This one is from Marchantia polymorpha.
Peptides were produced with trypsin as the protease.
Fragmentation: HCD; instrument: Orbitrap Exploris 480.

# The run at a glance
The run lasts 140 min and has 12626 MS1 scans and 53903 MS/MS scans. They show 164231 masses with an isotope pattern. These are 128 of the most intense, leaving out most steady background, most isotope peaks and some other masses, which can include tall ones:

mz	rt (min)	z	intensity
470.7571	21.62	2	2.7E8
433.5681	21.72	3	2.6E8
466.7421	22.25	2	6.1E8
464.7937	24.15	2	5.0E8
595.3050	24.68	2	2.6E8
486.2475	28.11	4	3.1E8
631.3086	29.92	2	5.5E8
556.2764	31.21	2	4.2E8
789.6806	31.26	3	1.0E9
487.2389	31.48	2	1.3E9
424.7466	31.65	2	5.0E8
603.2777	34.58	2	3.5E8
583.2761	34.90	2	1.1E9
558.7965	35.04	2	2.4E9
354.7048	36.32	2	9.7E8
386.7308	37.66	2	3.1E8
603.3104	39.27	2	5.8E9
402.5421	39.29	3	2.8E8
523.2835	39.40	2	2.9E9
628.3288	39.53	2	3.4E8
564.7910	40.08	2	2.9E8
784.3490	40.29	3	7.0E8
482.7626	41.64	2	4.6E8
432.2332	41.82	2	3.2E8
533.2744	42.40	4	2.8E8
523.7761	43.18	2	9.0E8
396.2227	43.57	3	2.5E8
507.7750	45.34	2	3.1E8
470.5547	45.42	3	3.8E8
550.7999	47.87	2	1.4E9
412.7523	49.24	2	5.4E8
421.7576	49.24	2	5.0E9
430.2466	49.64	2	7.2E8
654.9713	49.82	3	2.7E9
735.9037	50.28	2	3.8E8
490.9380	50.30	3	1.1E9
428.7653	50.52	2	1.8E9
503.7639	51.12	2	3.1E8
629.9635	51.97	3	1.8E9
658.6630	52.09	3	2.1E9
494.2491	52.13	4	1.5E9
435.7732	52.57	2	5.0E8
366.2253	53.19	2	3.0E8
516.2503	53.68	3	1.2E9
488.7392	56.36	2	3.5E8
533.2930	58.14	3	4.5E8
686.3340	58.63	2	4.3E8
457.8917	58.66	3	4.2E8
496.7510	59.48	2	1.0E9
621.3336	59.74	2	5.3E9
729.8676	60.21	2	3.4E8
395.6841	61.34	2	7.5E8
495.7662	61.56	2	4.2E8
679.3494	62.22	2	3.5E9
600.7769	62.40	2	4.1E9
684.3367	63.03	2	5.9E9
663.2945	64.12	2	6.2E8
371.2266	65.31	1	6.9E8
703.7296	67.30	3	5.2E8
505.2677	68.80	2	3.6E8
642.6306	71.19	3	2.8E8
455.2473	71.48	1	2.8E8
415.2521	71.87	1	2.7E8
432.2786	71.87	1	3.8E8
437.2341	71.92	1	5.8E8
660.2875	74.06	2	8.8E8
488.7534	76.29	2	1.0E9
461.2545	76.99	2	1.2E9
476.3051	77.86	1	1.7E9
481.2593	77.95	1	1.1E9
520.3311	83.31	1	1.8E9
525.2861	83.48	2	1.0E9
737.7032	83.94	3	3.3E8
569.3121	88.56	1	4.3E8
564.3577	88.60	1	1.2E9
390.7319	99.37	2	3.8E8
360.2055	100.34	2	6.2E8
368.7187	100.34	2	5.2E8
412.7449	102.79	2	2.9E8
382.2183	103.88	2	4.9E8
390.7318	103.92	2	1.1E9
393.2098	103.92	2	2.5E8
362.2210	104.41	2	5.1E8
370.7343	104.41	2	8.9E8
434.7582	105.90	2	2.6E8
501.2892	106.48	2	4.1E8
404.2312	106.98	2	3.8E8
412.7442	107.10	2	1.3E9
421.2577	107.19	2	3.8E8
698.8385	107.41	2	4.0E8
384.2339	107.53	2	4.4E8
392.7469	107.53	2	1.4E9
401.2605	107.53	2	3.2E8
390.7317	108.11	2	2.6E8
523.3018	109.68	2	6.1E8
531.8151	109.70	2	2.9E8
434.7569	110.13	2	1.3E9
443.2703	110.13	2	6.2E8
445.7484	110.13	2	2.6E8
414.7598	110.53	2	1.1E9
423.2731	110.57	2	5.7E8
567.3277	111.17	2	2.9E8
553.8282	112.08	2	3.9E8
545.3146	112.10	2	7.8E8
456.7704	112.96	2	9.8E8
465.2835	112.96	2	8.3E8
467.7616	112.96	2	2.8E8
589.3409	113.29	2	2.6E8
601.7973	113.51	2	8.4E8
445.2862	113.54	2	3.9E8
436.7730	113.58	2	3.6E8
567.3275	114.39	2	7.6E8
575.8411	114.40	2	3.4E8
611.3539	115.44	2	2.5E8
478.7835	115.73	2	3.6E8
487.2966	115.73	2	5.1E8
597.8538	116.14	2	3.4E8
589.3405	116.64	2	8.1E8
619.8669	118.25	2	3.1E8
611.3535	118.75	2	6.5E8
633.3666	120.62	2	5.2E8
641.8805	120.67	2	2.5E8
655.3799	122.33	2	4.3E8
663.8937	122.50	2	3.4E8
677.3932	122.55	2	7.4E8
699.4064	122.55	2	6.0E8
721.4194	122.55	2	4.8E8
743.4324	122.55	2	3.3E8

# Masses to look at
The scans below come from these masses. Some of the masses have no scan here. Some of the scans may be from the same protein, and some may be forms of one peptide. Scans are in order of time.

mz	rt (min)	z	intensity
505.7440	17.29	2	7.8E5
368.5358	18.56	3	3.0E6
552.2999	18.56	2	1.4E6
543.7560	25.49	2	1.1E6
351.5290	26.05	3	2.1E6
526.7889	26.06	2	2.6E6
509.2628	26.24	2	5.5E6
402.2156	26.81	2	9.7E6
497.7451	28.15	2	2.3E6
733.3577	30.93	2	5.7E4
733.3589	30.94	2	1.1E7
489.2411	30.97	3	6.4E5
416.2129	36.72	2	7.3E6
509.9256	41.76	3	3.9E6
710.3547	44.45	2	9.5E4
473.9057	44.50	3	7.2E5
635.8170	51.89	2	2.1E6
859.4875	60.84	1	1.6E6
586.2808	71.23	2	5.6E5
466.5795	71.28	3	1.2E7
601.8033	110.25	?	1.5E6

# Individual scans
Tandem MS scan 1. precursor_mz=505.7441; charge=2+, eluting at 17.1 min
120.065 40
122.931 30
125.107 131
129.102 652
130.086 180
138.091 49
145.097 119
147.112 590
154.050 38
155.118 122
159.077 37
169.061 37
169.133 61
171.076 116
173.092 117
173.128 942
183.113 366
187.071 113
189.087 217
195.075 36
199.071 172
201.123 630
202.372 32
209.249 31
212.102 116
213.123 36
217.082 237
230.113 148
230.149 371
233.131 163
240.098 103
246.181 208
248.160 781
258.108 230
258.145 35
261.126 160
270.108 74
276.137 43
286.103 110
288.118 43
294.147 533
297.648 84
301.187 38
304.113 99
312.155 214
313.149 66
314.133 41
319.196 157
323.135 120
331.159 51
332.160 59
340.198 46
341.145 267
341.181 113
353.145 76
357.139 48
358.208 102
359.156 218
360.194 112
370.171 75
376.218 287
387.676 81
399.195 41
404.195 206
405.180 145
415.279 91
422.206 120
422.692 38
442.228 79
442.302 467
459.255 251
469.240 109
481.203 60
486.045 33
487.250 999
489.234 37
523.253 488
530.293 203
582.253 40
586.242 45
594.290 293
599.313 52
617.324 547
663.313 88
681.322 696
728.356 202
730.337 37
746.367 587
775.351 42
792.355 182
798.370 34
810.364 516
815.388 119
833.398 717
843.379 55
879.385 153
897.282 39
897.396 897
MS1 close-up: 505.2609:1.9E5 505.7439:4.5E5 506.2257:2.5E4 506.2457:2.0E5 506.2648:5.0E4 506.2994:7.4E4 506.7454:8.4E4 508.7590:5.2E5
Best match: LSESATQM(+15.99)K, 99%
Fragment matches: 129.10 y1-H2O; 130.09 y1-NH3; 147.11 y1; 173.13 a2; 183.11 b2-H2O; 201.12 b2; 230.15 y2-CH4SO; 270.11 int(ESA-H2O); 276.14 y2-H2O; 286.10 int(SES-H2O); 288.12 int(ESA); 294.15 y2; 297.65 y5(2+); 304.11 int(SES); 312.16 b3-H2O; 332.16 y6-H2O(2+); 358.21 y3-CH4SO; 404.20 y3-H2O; 405.18 y3-NH3; 422.21 y3; 459.26 y4-CH4SO; 523.25 y4; 530.29 y5-CH4SO; 594.29 y5; 617.32 y6-CH4SO; 663.31 y6-H2O; 681.32 y6; 746.37 y7-CH4SO; 792.36 y7-H2O; 810.36 y7; 833.40 y8-CH4SO; 879.39 y8-H2O; 897.40 y8

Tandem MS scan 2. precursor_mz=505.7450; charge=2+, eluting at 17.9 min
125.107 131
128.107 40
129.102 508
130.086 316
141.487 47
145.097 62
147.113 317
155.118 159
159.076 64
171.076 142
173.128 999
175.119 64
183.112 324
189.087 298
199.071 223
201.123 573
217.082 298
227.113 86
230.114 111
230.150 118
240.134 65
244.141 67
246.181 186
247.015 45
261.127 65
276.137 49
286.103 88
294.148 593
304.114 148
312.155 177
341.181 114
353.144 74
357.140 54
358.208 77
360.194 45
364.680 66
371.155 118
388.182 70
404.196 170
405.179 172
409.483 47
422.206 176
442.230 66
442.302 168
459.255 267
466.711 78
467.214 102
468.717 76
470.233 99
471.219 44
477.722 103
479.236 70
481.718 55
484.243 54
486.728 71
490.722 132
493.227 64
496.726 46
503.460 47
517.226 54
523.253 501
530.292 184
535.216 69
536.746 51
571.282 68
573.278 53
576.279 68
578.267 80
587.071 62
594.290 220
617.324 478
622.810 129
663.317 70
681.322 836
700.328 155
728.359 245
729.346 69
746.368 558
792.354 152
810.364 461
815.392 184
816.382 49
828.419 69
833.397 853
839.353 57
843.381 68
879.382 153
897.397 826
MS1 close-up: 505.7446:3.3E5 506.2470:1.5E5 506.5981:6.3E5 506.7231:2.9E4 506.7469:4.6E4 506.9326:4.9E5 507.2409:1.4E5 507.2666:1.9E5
Same precursor as scan 1. The peaks in common include scan 1's y1, y2, y3, y4, y5, y6, y7 and y8.
Best match: LSESATQM(+15.99)K, 99%
Fragment matches: 129.10 y1-H2O; 130.09 y1-NH3; 147.11 y1; 159.08 int(SA); 173.13 a2; 183.11 b2-H2O; 189.09 int(SE-CO); 199.07 int(SE-H2O); 201.12 b2; 217.08 int(SE); 230.11 int(TQ); 230.15 y2-CH4SO; 276.14 y2-H2O; 286.10 int(SES-H2O); 294.15 y2; 304.11 int(SES); 312.16 b3-H2O; 358.21 y3-CH4SO; 388.18 int(SATQ); 404.20 y3-H2O; 405.18 y3-NH3; 422.21 y3; 459.26 y4-CH4SO; 523.25 y4; 530.29 y5-CH4SO; 576.28 y5-H2O; 594.29 y5; 617.32 y6-CH4SO; 663.32 y6-H2O; 681.32 y6; 746.37 y7-CH4SO; 792.35 y7-H2O; 810.36 y7; 833.40 y8-CH4SO; 879.38 y8-H2O; 897.40 y8
Looks chimeric with: SRPETEKEDTVVK (3+, m/z 506.60): 244.14 b2; 246.18 y2; 470.23 b4; 571.28 b5; 700.33 b6; 828.42 b7

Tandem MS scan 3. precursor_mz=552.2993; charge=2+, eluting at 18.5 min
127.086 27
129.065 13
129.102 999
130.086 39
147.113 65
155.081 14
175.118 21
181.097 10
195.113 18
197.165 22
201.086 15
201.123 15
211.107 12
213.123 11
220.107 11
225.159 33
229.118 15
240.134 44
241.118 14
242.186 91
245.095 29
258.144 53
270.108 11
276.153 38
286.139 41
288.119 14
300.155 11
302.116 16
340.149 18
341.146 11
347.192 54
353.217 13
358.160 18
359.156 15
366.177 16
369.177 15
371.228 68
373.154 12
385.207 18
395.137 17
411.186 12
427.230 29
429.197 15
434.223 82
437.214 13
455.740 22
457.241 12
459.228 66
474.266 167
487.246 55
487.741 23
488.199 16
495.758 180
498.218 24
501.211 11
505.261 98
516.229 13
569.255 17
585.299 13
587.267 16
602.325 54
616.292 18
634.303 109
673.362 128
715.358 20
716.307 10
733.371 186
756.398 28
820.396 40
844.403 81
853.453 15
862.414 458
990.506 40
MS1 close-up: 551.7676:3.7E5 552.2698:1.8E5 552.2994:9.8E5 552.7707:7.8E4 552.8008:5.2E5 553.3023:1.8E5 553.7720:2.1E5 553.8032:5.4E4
Best match: LKEVEASAEK, 99%
Fragment matches: 129.10 y1-H2O; 130.09 y1-NH3; 147.11 y1; 201.09 int(EA); 201.12 int(EV-CO); 211.11 int(EV-H2O); 225.16 b2-NH3; 229.12 int(EV); 242.19 b2; 258.14 y2-H2O; 270.11 int(EAS-H2O); 276.15 y2; 288.12 int(EAS); 300.16 int(VEA); 340.15 int(EVE-H2O); 347.19 y3; 353.22 b3-H2O; 358.16 int(EVE); 359.16 int(EASA); 371.23 b3; 429.20 int(EVEA); 434.22 y4; 487.25 y5-H2O; 495.76 y9(2+); 505.26 y5; 616.29 y6-H2O; 634.30 y6; 715.36 y7-H2O; 733.37 y7; 844.40 y8-H2O; 862.41 y8; 990.51 y9

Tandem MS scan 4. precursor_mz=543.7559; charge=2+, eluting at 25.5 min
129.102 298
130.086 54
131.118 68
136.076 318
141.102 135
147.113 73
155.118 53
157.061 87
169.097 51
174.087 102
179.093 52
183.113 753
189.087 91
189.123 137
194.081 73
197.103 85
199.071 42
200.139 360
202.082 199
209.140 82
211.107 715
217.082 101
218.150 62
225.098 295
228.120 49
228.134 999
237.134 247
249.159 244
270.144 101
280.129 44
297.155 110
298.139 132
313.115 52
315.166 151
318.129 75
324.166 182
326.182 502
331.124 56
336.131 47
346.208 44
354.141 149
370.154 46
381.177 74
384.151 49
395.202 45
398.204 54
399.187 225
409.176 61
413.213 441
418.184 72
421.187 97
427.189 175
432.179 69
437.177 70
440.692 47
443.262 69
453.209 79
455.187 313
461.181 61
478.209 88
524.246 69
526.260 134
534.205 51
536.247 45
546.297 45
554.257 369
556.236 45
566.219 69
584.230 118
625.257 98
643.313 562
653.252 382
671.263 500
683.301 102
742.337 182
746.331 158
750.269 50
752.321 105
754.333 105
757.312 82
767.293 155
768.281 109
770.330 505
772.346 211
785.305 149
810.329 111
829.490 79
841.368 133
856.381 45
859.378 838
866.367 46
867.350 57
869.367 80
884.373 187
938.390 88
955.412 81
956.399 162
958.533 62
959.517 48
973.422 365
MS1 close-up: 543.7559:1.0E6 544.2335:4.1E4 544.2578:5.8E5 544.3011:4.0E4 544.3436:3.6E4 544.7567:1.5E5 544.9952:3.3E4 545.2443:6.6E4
Best match: LNSETESHVA, 99%
Fragment matches: 189.12 y2; 200.14 a2; 211.11 b2-NH3; 228.13 b2; 297.16 b3-H2O; 298.14 b3-NH3; 313.12 int(NSE-H2O); 315.17 b3; 318.13 int(SET); 324.17 int(SHV); 326.18 y3; 331.12 int(NSE); 336.13 int(ESH-H2O); 354.14 int(ESH); 395.20 y4-H2O; 413.21 y4; 421.19 y8-H2O(2+); 440.69 b8-H2O(2+); 453.21 int(ESHV); 455.19 int(TESH); 478.21 y9-H2O(2+); 524.25 y5-H2O; 754.33 y7-H2O; 772.35 y7; 841.37 y8-H2O; 859.38 y8; 955.41 y9-H2O; 956.40 y9-NH3; 973.42 y9

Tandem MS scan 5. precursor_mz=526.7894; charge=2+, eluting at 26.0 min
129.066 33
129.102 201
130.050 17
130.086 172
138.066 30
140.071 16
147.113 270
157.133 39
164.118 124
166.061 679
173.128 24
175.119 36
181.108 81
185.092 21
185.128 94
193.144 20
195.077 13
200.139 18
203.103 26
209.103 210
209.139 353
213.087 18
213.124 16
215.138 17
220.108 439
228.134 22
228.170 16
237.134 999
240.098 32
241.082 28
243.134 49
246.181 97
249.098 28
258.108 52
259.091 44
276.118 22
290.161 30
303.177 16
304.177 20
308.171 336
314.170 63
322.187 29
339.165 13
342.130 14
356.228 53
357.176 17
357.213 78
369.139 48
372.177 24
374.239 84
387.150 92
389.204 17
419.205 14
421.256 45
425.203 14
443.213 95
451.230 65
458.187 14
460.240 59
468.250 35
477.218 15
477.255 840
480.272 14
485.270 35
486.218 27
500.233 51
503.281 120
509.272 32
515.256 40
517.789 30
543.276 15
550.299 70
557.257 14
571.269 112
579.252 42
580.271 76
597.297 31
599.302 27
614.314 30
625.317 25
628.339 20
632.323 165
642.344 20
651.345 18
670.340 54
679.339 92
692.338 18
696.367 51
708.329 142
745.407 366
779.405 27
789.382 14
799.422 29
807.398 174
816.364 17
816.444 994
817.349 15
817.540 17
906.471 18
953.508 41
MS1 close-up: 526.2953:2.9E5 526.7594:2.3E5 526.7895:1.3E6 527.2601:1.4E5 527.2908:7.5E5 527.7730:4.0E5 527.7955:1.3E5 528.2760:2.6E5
Best match: VHALEEQVK, 99%
Fragment matches: 129.10 y1-H2O; 130.09 y1-NH3; 147.11 y1; 157.13 int(AL-CO); 181.11 int(HA-CO); 185.13 int(AL); 200.14 int(QV-CO); 209.10 int(HA); 209.14 a2; 215.14 int(LE-CO); 228.13 int(QV); 228.17 y2-H2O; 237.13 b2; 240.10 int(EQ-H2O); 241.08 int(EE-H2O); 243.13 int(LE); 246.18 y2; 258.11 int(EQ); 259.09 int(EE); 290.16 b3-H2O; 308.17 b3; 314.17 int(ALE); 322.19 int(HAL); 339.17 int(EQV-H2O); 356.23 y3-H2O; 357.18 int(EQV); 357.21 y3-NH3; 369.14 int(EEQ-H2O); 372.18 int(LEE); 374.24 y3; 387.15 int(EEQ); 421.26 b4; 443.21 int(ALEE); 451.23 int(HALE); 468.25 y8-H2O(2+); 477.26 y8(2+); 485.27 y4-H2O; 486.22 int(EEQV); 500.23 int(LEEQ); 503.28 y4; 517.79 p-H2O(2+); 550.30 b5; 614.31 y5-H2O; 632.32 y5; 651.35 a6; 679.34 b6; 745.41 y6; 779.41 a7; 789.38 b7-H2O; 799.42 y7-NH3; 807.40 b7; 816.44 y7; 906.47 b8; 953.51 y8

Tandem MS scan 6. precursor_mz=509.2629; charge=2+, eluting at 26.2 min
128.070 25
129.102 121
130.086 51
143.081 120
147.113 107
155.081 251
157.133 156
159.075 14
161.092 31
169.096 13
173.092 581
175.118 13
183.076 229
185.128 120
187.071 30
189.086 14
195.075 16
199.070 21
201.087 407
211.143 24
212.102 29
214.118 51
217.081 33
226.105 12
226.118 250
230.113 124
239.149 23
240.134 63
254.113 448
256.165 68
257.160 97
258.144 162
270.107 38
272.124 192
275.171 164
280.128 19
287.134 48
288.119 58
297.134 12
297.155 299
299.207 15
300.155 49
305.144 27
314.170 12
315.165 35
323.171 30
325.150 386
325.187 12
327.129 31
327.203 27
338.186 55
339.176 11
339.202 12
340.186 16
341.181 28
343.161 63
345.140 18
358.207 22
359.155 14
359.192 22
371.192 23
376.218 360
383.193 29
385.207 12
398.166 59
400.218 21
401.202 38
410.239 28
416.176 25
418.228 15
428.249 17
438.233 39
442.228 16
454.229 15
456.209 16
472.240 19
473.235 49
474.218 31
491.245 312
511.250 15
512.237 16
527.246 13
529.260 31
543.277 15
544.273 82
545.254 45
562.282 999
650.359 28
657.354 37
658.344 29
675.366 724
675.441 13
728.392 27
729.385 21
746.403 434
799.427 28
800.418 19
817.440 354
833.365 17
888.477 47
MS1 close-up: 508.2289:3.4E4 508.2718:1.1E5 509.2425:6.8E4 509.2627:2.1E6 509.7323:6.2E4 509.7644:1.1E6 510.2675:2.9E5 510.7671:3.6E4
Best match: EAAALADTQK, 99%
Fragment matches: 129.10 y1-H2O; 130.09 y1-NH3; 143.08 int(AA); 147.11 y1; 157.13 int(AL-CO); 159.08 int(AD-CO); 173.09 a2; 183.08 b2-H2O; 185.13 int(AL); 187.07 int(AD); 189.09 int(DT-CO); 199.07 int(DT-H2O); 201.09 b2; 212.10 int(TQ-H2O); 214.12 int(AAA); 217.08 int(DT); 230.11 int(TQ); 254.11 b3-H2O; 256.17 int(AAL); 257.16 y2-H2O; 258.14 y2-NH3; 270.11 int(ADT-H2O); 272.12 b3; 275.17 y2; 288.12 int(ADT); 300.16 int(LAD); 315.17 a4; 325.15 b4-H2O; 327.13 int(DTQ-H2O); 327.20 int(AAAL); 338.19 y6(2+); 343.16 b4; 345.14 int(DTQ); 358.21 y3-H2O; 359.19 y3-NH3; 371.19 int(ALAD); 376.22 y3; 400.22 y8-H2O(2+); 401.20 int(LADT); 416.18 int(ADTQ); 438.23 b5-H2O; 473.24 y4-H2O; 474.22 y4-NH3; 491.25 y4; 544.27 y5-H2O; 545.25 y5-NH3; 562.28 y5; 657.35 y6-H2O; 658.34 y6-NH3; 675.37 y6; 728.39 y7-H2O; 746.40 y7; 799.43 y8-H2O; 800.42 y8-NH3; 817.44 y8; 888.48 y9

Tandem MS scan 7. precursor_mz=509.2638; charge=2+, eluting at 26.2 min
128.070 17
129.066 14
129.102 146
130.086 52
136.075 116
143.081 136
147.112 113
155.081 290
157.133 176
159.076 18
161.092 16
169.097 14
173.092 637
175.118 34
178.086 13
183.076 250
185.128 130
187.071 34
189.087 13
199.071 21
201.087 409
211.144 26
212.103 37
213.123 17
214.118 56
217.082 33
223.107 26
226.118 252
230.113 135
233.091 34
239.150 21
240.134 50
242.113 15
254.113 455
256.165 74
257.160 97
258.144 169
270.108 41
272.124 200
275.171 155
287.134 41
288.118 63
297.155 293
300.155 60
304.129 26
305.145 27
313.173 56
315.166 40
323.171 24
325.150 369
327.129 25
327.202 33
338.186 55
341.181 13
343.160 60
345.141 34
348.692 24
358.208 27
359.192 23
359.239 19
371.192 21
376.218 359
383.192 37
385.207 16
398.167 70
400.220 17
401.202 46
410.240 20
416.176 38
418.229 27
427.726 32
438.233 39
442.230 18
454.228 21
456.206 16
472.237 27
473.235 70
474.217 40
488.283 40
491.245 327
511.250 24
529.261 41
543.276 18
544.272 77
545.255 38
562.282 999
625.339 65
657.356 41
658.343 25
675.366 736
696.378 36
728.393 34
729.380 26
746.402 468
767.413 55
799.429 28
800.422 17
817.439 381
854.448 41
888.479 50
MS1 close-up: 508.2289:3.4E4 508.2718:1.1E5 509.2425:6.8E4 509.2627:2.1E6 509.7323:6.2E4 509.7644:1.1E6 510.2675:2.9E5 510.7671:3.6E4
Same precursor as scan 6 and at about the same time. Shared peaks include that scan's y3, y4, y5, y6, y6(2+), y7, y8 and y9.
Best match: EAAALADTQK, 99%
Fragment matches: 129.10 y1-H2O; 130.09 y1-NH3; 143.08 int(AA); 147.11 y1; 157.13 int(AL-CO); 159.08 int(AD-CO); 173.09 a2; 183.08 b2-H2O; 185.13 int(AL); 187.07 int(AD); 189.09 int(DT-CO); 199.07 int(DT-H2O); 201.09 b2; 212.10 int(TQ-H2O); 214.12 int(AAA); 217.08 int(DT); 230.11 int(TQ); 254.11 b3-H2O; 256.17 int(AAL); 257.16 y2-H2O; 258.14 y2-NH3; 270.11 int(ADT-H2O); 272.12 b3; 275.17 y2; 288.12 int(ADT); 300.16 int(LAD); 315.17 a4; 325.15 b4-H2O; 327.13 int(DTQ-H2O); 327.20 int(AAAL); 338.19 y6(2+); 343.16 b4; 345.14 int(DTQ); 358.21 y3-H2O; 359.19 y3-NH3; 371.19 int(ALAD); 376.22 y3; 400.22 y8-H2O(2+); 401.20 int(LADT); 416.18 int(ADTQ); 438.23 b5-H2O; 473.24 y4-H2O; 474.22 y4-NH3; 491.25 y4; 544.27 y5-H2O; 545.26 y5-NH3; 562.28 y5; 657.36 y6-H2O; 658.34 y6-NH3; 675.37 y6; 728.39 y7-H2O; 729.38 y7-NH3; 746.40 y7; 799.43 y8-H2O; 817.44 y8; 888.48 y9

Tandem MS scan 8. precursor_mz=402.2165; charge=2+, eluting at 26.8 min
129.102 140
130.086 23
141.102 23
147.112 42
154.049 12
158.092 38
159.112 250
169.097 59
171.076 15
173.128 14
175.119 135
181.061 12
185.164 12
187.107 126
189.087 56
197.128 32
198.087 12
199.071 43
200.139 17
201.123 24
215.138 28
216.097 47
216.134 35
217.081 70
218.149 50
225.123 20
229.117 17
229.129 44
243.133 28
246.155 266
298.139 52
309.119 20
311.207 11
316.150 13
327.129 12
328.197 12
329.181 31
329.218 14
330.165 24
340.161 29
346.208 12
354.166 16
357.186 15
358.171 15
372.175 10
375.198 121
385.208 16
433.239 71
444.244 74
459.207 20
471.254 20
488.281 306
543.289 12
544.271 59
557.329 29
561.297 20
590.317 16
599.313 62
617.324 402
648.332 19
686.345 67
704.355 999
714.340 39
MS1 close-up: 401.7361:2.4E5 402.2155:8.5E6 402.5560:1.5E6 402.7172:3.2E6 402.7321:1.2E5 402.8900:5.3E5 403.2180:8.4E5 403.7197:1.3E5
Best match: VSELEAR, 99%
Fragment matches: 158.09 y1-NH3; 159.11 a2; 169.10 b2-H2O; 175.12 y1; 187.11 b2; 189.09 int(SE-CO); 199.07 int(SE-H2O); 215.14 int(EL-CO); 217.08 int(SE); 225.12 int(EL-H2O); 229.13 y2-NH3; 243.13 int(EL); 246.16 y2; 298.14 b3-H2O; 316.15 b3; 330.17 int(SEL); 354.17 int(ELE-H2O); 357.19 y3-H2O; 358.17 y3-NH3; 372.18 int(ELE); 375.20 y3; 459.21 int(SELE); 471.25 y4-NH3; 488.28 y4; 599.31 y5-H2O; 617.32 y5; 686.35 y6-H2O; 704.36 y6

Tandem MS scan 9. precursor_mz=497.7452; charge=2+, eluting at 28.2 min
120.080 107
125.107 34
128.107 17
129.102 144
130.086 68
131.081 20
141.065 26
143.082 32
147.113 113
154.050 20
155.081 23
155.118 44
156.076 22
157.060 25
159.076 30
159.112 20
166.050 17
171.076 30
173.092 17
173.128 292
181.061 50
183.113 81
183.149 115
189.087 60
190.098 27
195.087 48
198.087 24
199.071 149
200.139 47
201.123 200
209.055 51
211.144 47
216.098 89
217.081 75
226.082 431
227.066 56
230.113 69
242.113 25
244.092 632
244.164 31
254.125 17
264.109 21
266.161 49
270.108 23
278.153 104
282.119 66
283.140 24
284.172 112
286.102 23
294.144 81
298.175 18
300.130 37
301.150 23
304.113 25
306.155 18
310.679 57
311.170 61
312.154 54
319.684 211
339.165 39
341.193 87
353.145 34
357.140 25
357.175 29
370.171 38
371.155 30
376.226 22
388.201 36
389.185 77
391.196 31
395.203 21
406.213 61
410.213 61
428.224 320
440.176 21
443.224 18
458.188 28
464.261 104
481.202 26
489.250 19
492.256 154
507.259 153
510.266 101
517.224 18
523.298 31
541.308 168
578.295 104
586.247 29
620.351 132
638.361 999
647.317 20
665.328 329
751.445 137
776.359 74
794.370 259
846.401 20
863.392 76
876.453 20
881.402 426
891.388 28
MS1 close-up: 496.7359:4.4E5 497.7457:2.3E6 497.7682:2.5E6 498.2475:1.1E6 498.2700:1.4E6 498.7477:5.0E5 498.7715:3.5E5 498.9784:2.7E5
Compared with scan 1, the neutral mass is about 16.00 Da lighter. Shared peaks include scan 1's b2 and y1. Shifted by that mass: scan 1's y2 to 278.15, y3 to 406.21, y4 to 507.26, y5 to 578.30, y6 to 665.33.
Best match: LSESATQMK, 99%
Fragment matches: 129.10 y1-H2O; 130.09 y1-NH3; 147.11 y1; 173.13 a2; 183.11 b2-H2O; 201.12 b2; 278.15 y2; 283.14 int(ATQ-H2O); 286.10 int(SES-H2O); 301.15 int(ATQ); 304.11 int(SES); 312.15 b3-H2O; 388.20 y3-H2O; 389.19 y3-NH3; 406.21 y3; 489.25 y4-H2O; 507.26 y4; 578.30 y5; 647.32 y6-H2O; 665.33 y6; 776.36 y7-H2O; 794.37 y7; 863.39 y8-H2O; 881.40 y8

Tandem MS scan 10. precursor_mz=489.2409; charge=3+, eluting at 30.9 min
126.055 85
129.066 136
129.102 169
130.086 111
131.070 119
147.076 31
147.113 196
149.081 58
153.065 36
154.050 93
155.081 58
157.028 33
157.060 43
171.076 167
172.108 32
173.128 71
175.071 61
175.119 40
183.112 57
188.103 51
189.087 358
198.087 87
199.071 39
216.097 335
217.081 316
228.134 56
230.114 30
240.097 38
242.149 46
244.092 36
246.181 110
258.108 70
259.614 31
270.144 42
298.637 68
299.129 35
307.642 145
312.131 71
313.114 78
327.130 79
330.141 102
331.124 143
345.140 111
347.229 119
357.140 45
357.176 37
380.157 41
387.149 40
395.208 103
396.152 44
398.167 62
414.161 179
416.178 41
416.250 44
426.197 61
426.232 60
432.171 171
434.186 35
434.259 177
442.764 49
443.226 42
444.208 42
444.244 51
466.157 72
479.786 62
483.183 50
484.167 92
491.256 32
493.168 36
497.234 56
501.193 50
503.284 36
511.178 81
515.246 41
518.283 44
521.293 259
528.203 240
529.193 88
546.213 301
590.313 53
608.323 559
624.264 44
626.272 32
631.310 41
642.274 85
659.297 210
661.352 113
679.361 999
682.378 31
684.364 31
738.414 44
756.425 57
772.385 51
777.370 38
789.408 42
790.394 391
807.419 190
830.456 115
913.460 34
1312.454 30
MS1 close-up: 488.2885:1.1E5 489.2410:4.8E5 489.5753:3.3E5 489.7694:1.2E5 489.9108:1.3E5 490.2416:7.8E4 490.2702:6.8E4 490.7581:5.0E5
Best match: SENTNLQASSSTVK, 99%
Fragment matches: 129.10 y1-H2O; 130.09 y1-NH3; 147.08 int(SS-CO); 147.11 y1; 157.06 int(SS-H2O); 175.07 int(SS); 188.10 int(NT-CO); 189.09 a2; 198.09 int(NT-H2O); 199.07 b2-H2O; 216.10 int(NT); 217.08 b2; 228.13 int(NL); 242.15 int(LQ); 244.09 int(EN); 246.18 y2; 312.13 int(NTN-H2O); 313.11 b3-H2O; 327.13 int(ENT-H2O); 330.14 int(NTN); 331.12 b3; 345.14 int(ENT); 347.23 y3; 395.21 y8-H2O(2+); 414.16 b4-H2O; 416.25 y4-H2O; 432.17 b4; 434.26 y4; 443.23 int(NTNL); 503.28 y5-H2O; 521.29 y5; 528.20 b5-H2O; 529.19 b5-NH3; 546.21 b5; 590.31 y6-H2O; 608.32 y6; 642.27 b6-NH3; 659.30 b6; 661.35 y7-H2O; 679.36 y7; 789.41 y8-H2O; 790.39 y8-NH3; 807.42 y8

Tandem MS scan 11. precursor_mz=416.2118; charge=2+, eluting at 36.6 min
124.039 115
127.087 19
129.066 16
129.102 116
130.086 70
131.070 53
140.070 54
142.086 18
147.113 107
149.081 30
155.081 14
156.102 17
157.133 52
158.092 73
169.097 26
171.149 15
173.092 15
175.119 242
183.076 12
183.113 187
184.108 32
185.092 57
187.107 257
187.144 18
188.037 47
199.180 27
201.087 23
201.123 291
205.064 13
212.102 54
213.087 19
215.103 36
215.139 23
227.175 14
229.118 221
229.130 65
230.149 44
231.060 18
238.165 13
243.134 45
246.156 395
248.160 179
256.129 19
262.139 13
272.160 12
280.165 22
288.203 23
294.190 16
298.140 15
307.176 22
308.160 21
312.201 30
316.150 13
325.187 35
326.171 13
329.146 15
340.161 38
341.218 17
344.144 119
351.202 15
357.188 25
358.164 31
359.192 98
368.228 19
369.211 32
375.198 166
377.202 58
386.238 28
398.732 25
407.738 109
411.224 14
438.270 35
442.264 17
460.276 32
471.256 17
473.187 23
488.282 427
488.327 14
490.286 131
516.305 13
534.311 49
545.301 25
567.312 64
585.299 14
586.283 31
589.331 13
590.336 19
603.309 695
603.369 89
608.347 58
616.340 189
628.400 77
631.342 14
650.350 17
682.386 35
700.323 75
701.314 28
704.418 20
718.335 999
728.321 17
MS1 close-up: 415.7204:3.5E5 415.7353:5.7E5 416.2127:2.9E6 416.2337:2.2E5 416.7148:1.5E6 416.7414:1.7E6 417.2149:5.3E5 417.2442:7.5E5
Best match: LDDLEAR, 99%
Fragment matches: 158.09 y1-NH3; 173.09 int(EA-CO); 175.12 y1; 183.08 int(EA-H2O); 201.09 int(EA); 201.12 a2; 215.14 int(LE-CO); 229.12 b2; 229.13 y2-NH3; 231.06 int(DD); 243.13 int(LE); 246.16 y2; 316.15 a3; 344.14 b3; 357.19 y3-H2O; 375.20 y3; 471.26 y4-NH3; 473.19 int(DDLE); 488.28 y4; 585.30 y5-H2O; 603.31 y5; 700.32 y6-H2O; 701.31 y6-NH3; 718.34 y6

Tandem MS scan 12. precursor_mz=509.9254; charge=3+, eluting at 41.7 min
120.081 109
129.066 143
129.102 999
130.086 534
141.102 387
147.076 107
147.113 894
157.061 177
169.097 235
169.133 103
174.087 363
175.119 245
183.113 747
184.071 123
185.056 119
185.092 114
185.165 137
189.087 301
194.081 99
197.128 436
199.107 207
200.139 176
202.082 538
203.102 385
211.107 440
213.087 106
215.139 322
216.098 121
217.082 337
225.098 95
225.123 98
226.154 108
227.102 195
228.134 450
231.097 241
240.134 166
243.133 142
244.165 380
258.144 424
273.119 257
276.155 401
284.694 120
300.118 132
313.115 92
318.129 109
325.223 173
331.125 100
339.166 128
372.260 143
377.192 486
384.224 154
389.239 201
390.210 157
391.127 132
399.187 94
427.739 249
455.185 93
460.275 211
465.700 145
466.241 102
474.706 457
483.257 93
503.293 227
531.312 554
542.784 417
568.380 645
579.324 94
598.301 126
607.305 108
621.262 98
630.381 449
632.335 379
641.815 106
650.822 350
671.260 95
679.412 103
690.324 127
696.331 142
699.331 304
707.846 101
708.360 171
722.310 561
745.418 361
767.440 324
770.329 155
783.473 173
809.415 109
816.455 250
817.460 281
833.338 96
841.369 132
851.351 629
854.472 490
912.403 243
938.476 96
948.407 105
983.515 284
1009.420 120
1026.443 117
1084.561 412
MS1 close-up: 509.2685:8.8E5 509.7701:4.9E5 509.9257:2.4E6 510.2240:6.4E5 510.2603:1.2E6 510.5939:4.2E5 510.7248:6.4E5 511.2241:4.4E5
Relative to scan 4, this peptide measures about 441.26 Da heavier. The peaks in common include scan 4's b2. Shifted by that mass: that scan's y2 to 630.38 (y6 here), y3 to 767.44 (y7 here), y4 to 854.47 (y8 here).
Best match: LNSETESHVAALEK, 99%
Fragment matches: 129.10 y1-H2O; 130.09 y1-NH3; 147.11 y1; 200.14 a2; 211.11 b2-NH3; 228.13 b2; 258.14 y2-H2O; 276.16 y2; 300.12 int(SET-H2O); 313.12 int(NSE-H2O); 318.13 int(SET); 331.13 int(NSE); 384.22 y7(2+); 389.24 y3; 427.74 y8(2+); 455.19 int(TESH); 460.28 y4; 483.26 y9-H2O(2+); 531.31 y5; 542.78 y10(2+); 598.30 y11-H2O(2+); 607.31 y11(2+); 630.38 y6; 641.82 y12-H2O(2+); 650.82 y12(2+); 699.33 y13-NH3(2+); 707.85 y13(2+); 767.44 y7; 854.47 y8; 983.52 y9; 1084.56 y10

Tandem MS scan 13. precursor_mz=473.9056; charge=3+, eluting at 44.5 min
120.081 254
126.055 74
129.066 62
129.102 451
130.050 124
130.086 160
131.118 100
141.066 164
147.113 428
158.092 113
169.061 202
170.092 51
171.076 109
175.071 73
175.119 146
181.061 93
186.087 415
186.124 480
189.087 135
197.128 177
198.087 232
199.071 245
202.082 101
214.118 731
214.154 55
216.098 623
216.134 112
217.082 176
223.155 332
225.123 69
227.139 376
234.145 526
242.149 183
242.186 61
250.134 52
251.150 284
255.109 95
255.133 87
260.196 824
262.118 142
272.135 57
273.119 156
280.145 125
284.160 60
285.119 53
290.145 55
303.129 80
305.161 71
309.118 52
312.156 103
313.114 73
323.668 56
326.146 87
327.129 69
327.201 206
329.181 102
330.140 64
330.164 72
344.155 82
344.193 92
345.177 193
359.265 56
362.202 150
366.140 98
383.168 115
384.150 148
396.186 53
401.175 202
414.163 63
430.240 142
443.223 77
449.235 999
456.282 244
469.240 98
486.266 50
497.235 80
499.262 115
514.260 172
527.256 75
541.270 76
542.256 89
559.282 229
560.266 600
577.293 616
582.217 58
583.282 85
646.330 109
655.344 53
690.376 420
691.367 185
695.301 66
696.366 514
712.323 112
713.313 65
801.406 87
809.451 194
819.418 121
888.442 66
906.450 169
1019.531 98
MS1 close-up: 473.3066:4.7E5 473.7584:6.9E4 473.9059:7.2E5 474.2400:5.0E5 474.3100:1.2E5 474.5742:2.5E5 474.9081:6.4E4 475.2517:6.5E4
Best match: ANSQLSELQSQSK, 99%
Fragment matches: 129.10 y1-H2O; 130.09 y1-NH3; 147.11 y1; 158.09 a2; 169.06 b2-NH3; 186.09 b2; 189.09 int(SE-CO); 198.09 int(SQ-H2O); 199.07 int(SE-H2O); 202.08 int(NS); 214.15 int(QL-CO); 216.10 int(SQ); 216.13 y2-H2O; 217.08 int(SE); 225.12 y4(2+); 234.15 y2; 242.15 int(QL); 255.11 b3-H2O; 273.12 b3; 280.15 y5-H2O(2+); 285.12 int(SQS-H2O); 303.13 int(SQS); 312.16 int(LSE-H2O); 326.15 int(QSQ-H2O); 329.18 int(SQL); 330.14 int(NSQ); 330.16 int(LSE); 344.16 int(QSQ); 344.19 y3-H2O; 345.18 y3-NH3; 362.20 y3; 383.17 b4-H2O; 384.15 b4-NH3; 401.18 b4; 443.22 int(NSQL); 449.24 y4; 486.27 a5; 497.24 b5-NH3; 514.26 b5; 559.28 y5-H2O; 560.27 y5-NH3; 577.29 y5; 583.28 b6-H2O; 690.38 y6; 712.32 b7-H2O; 713.31 b7-NH3; 801.41 y7-H2O; 819.42 y7; 888.44 y8-H2O; 906.45 y8; 1019.53 y9

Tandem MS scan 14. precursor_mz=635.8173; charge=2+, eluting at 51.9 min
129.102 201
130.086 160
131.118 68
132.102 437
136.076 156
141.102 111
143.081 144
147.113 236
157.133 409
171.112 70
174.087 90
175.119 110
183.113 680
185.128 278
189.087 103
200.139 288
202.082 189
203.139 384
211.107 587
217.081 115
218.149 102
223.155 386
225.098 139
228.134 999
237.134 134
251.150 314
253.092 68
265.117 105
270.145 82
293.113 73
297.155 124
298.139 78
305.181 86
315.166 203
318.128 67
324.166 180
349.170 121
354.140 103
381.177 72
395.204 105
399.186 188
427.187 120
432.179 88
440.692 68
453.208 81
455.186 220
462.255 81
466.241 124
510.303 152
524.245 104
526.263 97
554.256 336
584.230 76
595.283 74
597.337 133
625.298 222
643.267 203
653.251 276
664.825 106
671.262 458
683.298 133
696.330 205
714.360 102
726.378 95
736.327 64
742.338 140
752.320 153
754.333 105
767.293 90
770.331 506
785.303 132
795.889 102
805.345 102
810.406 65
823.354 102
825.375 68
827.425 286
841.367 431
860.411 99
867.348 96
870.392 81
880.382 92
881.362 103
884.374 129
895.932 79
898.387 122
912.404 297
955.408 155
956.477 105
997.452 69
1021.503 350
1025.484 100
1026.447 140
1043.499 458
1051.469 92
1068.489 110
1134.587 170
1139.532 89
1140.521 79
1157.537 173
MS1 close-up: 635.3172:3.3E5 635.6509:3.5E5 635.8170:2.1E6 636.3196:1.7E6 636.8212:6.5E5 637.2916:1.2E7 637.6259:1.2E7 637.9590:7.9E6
Compared with scan 4, the neutral mass is about 184.12 Da heavier. The peaks in common include scan 4's b2 and b3. Shifted by that mass: scan 4's y3 to 510.30 (y5 here), y4 to 597.34 (y6 here), y8 to 1043.50 (y10 here), y9 to 1157.54 (y11 here).
Best match: LNSETESHVAAL, 99%
Fragment matches: 132.10 y1; 185.13 y2-H2O; 200.14 a2; 203.14 y2; 211.11 b2-NH3; 228.13 b2; 297.16 b3-H2O; 298.14 b3-NH3; 315.17 b3; 318.13 int(SET); 324.17 int(SHV); 354.14 int(ESH); 395.20 int(SHVA); 427.19 b4-NH3; 440.69 b8-H2O(2+); 453.21 int(ESHV); 455.19 int(TESH); 510.30 y5; 597.34 y6; 726.38 y7; 827.43 y8; 870.39 a8; 880.38 b8-H2O; 881.36 b8-NH3; 898.39 b8; 997.45 b9; 1025.48 y10-H2O; 1043.50 y10; 1051.47 b10-NH3; 1068.49 b10; 1139.53 b11; 1140.52 y11-NH3; 1157.54 y11

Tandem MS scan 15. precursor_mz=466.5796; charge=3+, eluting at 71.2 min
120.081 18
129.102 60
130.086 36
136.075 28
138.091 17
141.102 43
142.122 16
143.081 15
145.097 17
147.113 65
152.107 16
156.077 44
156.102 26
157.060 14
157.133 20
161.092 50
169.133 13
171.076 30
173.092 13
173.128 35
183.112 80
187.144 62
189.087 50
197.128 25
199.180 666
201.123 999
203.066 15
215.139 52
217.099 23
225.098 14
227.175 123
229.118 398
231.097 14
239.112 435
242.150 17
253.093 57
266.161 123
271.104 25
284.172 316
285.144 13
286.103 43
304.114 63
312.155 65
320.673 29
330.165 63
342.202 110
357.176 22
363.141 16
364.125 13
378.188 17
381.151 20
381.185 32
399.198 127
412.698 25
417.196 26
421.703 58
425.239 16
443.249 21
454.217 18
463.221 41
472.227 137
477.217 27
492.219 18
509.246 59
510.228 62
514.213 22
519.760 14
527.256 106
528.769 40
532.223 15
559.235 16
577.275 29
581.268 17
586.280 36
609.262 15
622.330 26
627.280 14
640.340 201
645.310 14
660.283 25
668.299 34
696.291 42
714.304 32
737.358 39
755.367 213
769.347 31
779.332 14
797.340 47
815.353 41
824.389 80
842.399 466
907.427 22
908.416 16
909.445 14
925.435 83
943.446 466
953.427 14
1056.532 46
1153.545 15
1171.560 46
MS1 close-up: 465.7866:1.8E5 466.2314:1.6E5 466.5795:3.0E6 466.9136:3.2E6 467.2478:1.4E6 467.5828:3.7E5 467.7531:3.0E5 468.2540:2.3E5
Best match: LLDLTSDLQDHK, 99%
Fragment matches: 129.10 y1-H2O; 130.09 y1-NH3; 147.11 y1; 161.09 int(TS-CO); 171.08 int(TS-H2O); 187.14 int(LT-CO); 189.09 int(TS); 197.13 int(LT-H2O); 199.18 a2; 201.12 int(LD-CO); 203.07 int(SD); 215.14 int(LT); 225.10 int(DH-CO); 227.18 b2; 229.12 int(LD); 242.15 int(LQ); 253.09 int(DH); 266.16 y2-H2O; 284.17 y2; 286.10 int(TSD-H2O); 304.11 int(TSD); 312.16 int(DLT-H2O); 320.67 y5(2+); 330.17 int(DLT); 342.20 b3; 357.18 int(DLQ); 378.19 y6(2+); 381.15 int(QDH); 381.19 y3-H2O; 399.20 y3; 412.70 y7-H2O(2+); 417.20 int(DLTS); 421.70 y7(2+); 443.25 int(LDLT); 463.22 y8-H2O(2+); 472.23 y8(2+); 509.25 y4-H2O; 510.23 y4-NH3; 519.76 y9-H2O(2+); 527.26 y4; 528.77 y9(2+); 577.28 y10-H2O(2+); 586.28 y10(2+); 622.33 y5-H2O; 640.34 y5; 737.36 y6-H2O; 755.37 y6; 824.39 y7-H2O; 842.40 y7; 925.44 y8-H2O; 943.45 y8; 1056.53 y9; 1153.55 y10-H2O; 1171.56 y10

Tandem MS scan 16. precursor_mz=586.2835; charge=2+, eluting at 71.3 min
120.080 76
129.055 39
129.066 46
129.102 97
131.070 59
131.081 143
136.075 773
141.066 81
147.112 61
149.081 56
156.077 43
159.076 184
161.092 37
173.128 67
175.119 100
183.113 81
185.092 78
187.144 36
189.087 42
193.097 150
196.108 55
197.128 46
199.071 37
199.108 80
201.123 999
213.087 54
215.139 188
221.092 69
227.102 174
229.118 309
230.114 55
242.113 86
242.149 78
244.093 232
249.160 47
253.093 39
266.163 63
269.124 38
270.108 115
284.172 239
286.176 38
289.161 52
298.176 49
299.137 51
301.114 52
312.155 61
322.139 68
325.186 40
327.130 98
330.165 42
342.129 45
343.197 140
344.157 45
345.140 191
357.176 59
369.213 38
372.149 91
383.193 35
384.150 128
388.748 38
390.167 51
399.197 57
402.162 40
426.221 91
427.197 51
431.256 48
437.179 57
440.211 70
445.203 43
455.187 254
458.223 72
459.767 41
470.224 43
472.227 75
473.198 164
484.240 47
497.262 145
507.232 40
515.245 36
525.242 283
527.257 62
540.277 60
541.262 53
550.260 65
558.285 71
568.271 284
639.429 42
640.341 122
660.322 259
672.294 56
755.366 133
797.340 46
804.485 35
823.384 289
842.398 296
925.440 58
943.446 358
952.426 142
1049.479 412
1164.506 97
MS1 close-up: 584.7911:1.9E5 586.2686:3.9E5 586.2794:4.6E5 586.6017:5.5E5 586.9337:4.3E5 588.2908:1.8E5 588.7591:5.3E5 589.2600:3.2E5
Against scan 15, this peptide measures about 226.16 Da lighter. Shared peaks include that scan's y2, y3, y4, y5, y6, y7, y8 and y8(2+).
Best match: DLTSDLQDHK, 99%
Fragment matches: 129.10 y1-H2O; 147.11 y1; 201.12 a2; 229.12 b2; 266.16 y2-H2O; 284.17 y2; 312.16 b3-H2O; 330.17 b3; 357.18 int(DLQ); 399.20 y3; 472.23 y8(2+); 527.26 y4; 640.34 y5; 755.37 y6; 842.40 y7; 925.44 y8-H2O; 943.45 y8

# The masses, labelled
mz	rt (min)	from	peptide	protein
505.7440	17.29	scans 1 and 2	LSESATQM(+15.99)K	Uncharacterized protein (A0A176VM78)
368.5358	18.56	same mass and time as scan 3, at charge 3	LKEVEASAEK	Uncharacterized protein (A0A176VM78)
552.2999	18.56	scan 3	LKEVEASAEK	Uncharacterized protein (A0A176VM78)
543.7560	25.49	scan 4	LNSETESHVA	Uncharacterized protein (A0A176VM78)
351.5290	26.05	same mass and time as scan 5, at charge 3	VHALEEQVK	Uncharacterized protein (A0A176VM78)
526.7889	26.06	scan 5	VHALEEQVK	Uncharacterized protein (A0A176VM78)
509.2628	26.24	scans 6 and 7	EAAALADTQK	Uncharacterized protein (A0A176VM78)
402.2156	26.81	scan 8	VSELEAR	Uncharacterized protein (A0A176VM78)
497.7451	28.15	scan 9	LSESATQMK	Uncharacterized protein (A0A176VM78)
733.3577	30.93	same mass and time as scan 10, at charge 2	SENTNLQASSSTVK	Uncharacterized protein (A0A176VM78)
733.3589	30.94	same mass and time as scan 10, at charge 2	SENTNLQASSSTVK	Uncharacterized protein (A0A176VM78)
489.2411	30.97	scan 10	SENTNLQASSSTVK	Uncharacterized protein (A0A176VM78)
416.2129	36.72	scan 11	LDDLEAR	Uncharacterized protein (A0A176VM78)
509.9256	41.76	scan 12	LNSETESHVAALEK	Uncharacterized protein (A0A176VM78)
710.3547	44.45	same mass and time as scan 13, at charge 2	ANSQLSELQSQSK	Uncharacterized protein (A0A176VM78)
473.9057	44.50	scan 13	ANSQLSELQSQSK	Uncharacterized protein (A0A176VM78)
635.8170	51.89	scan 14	LNSETESHVAAL	Uncharacterized protein (A0A176VM78)
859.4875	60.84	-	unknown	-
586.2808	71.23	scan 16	DLTSDLQDHK	Uncharacterized protein (A0A176VM78)
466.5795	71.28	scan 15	LLDLTSDLQDHK	Uncharacterized protein (A0A176VM78)
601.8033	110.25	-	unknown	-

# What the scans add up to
- Scans 1, 2, 3, 4, 5, 6, 7, 8, 9, 10, 11, 12, 13, 14, 15 and 16: 13 peptides of Uncharacterized protein (AXG93_3256s1110, A0A176VM78). These scans cover residues 273-281, 308-319, 336-342, 364-386, 397-410, 429-438, 515-528 and 540-555 of its 1312 residues.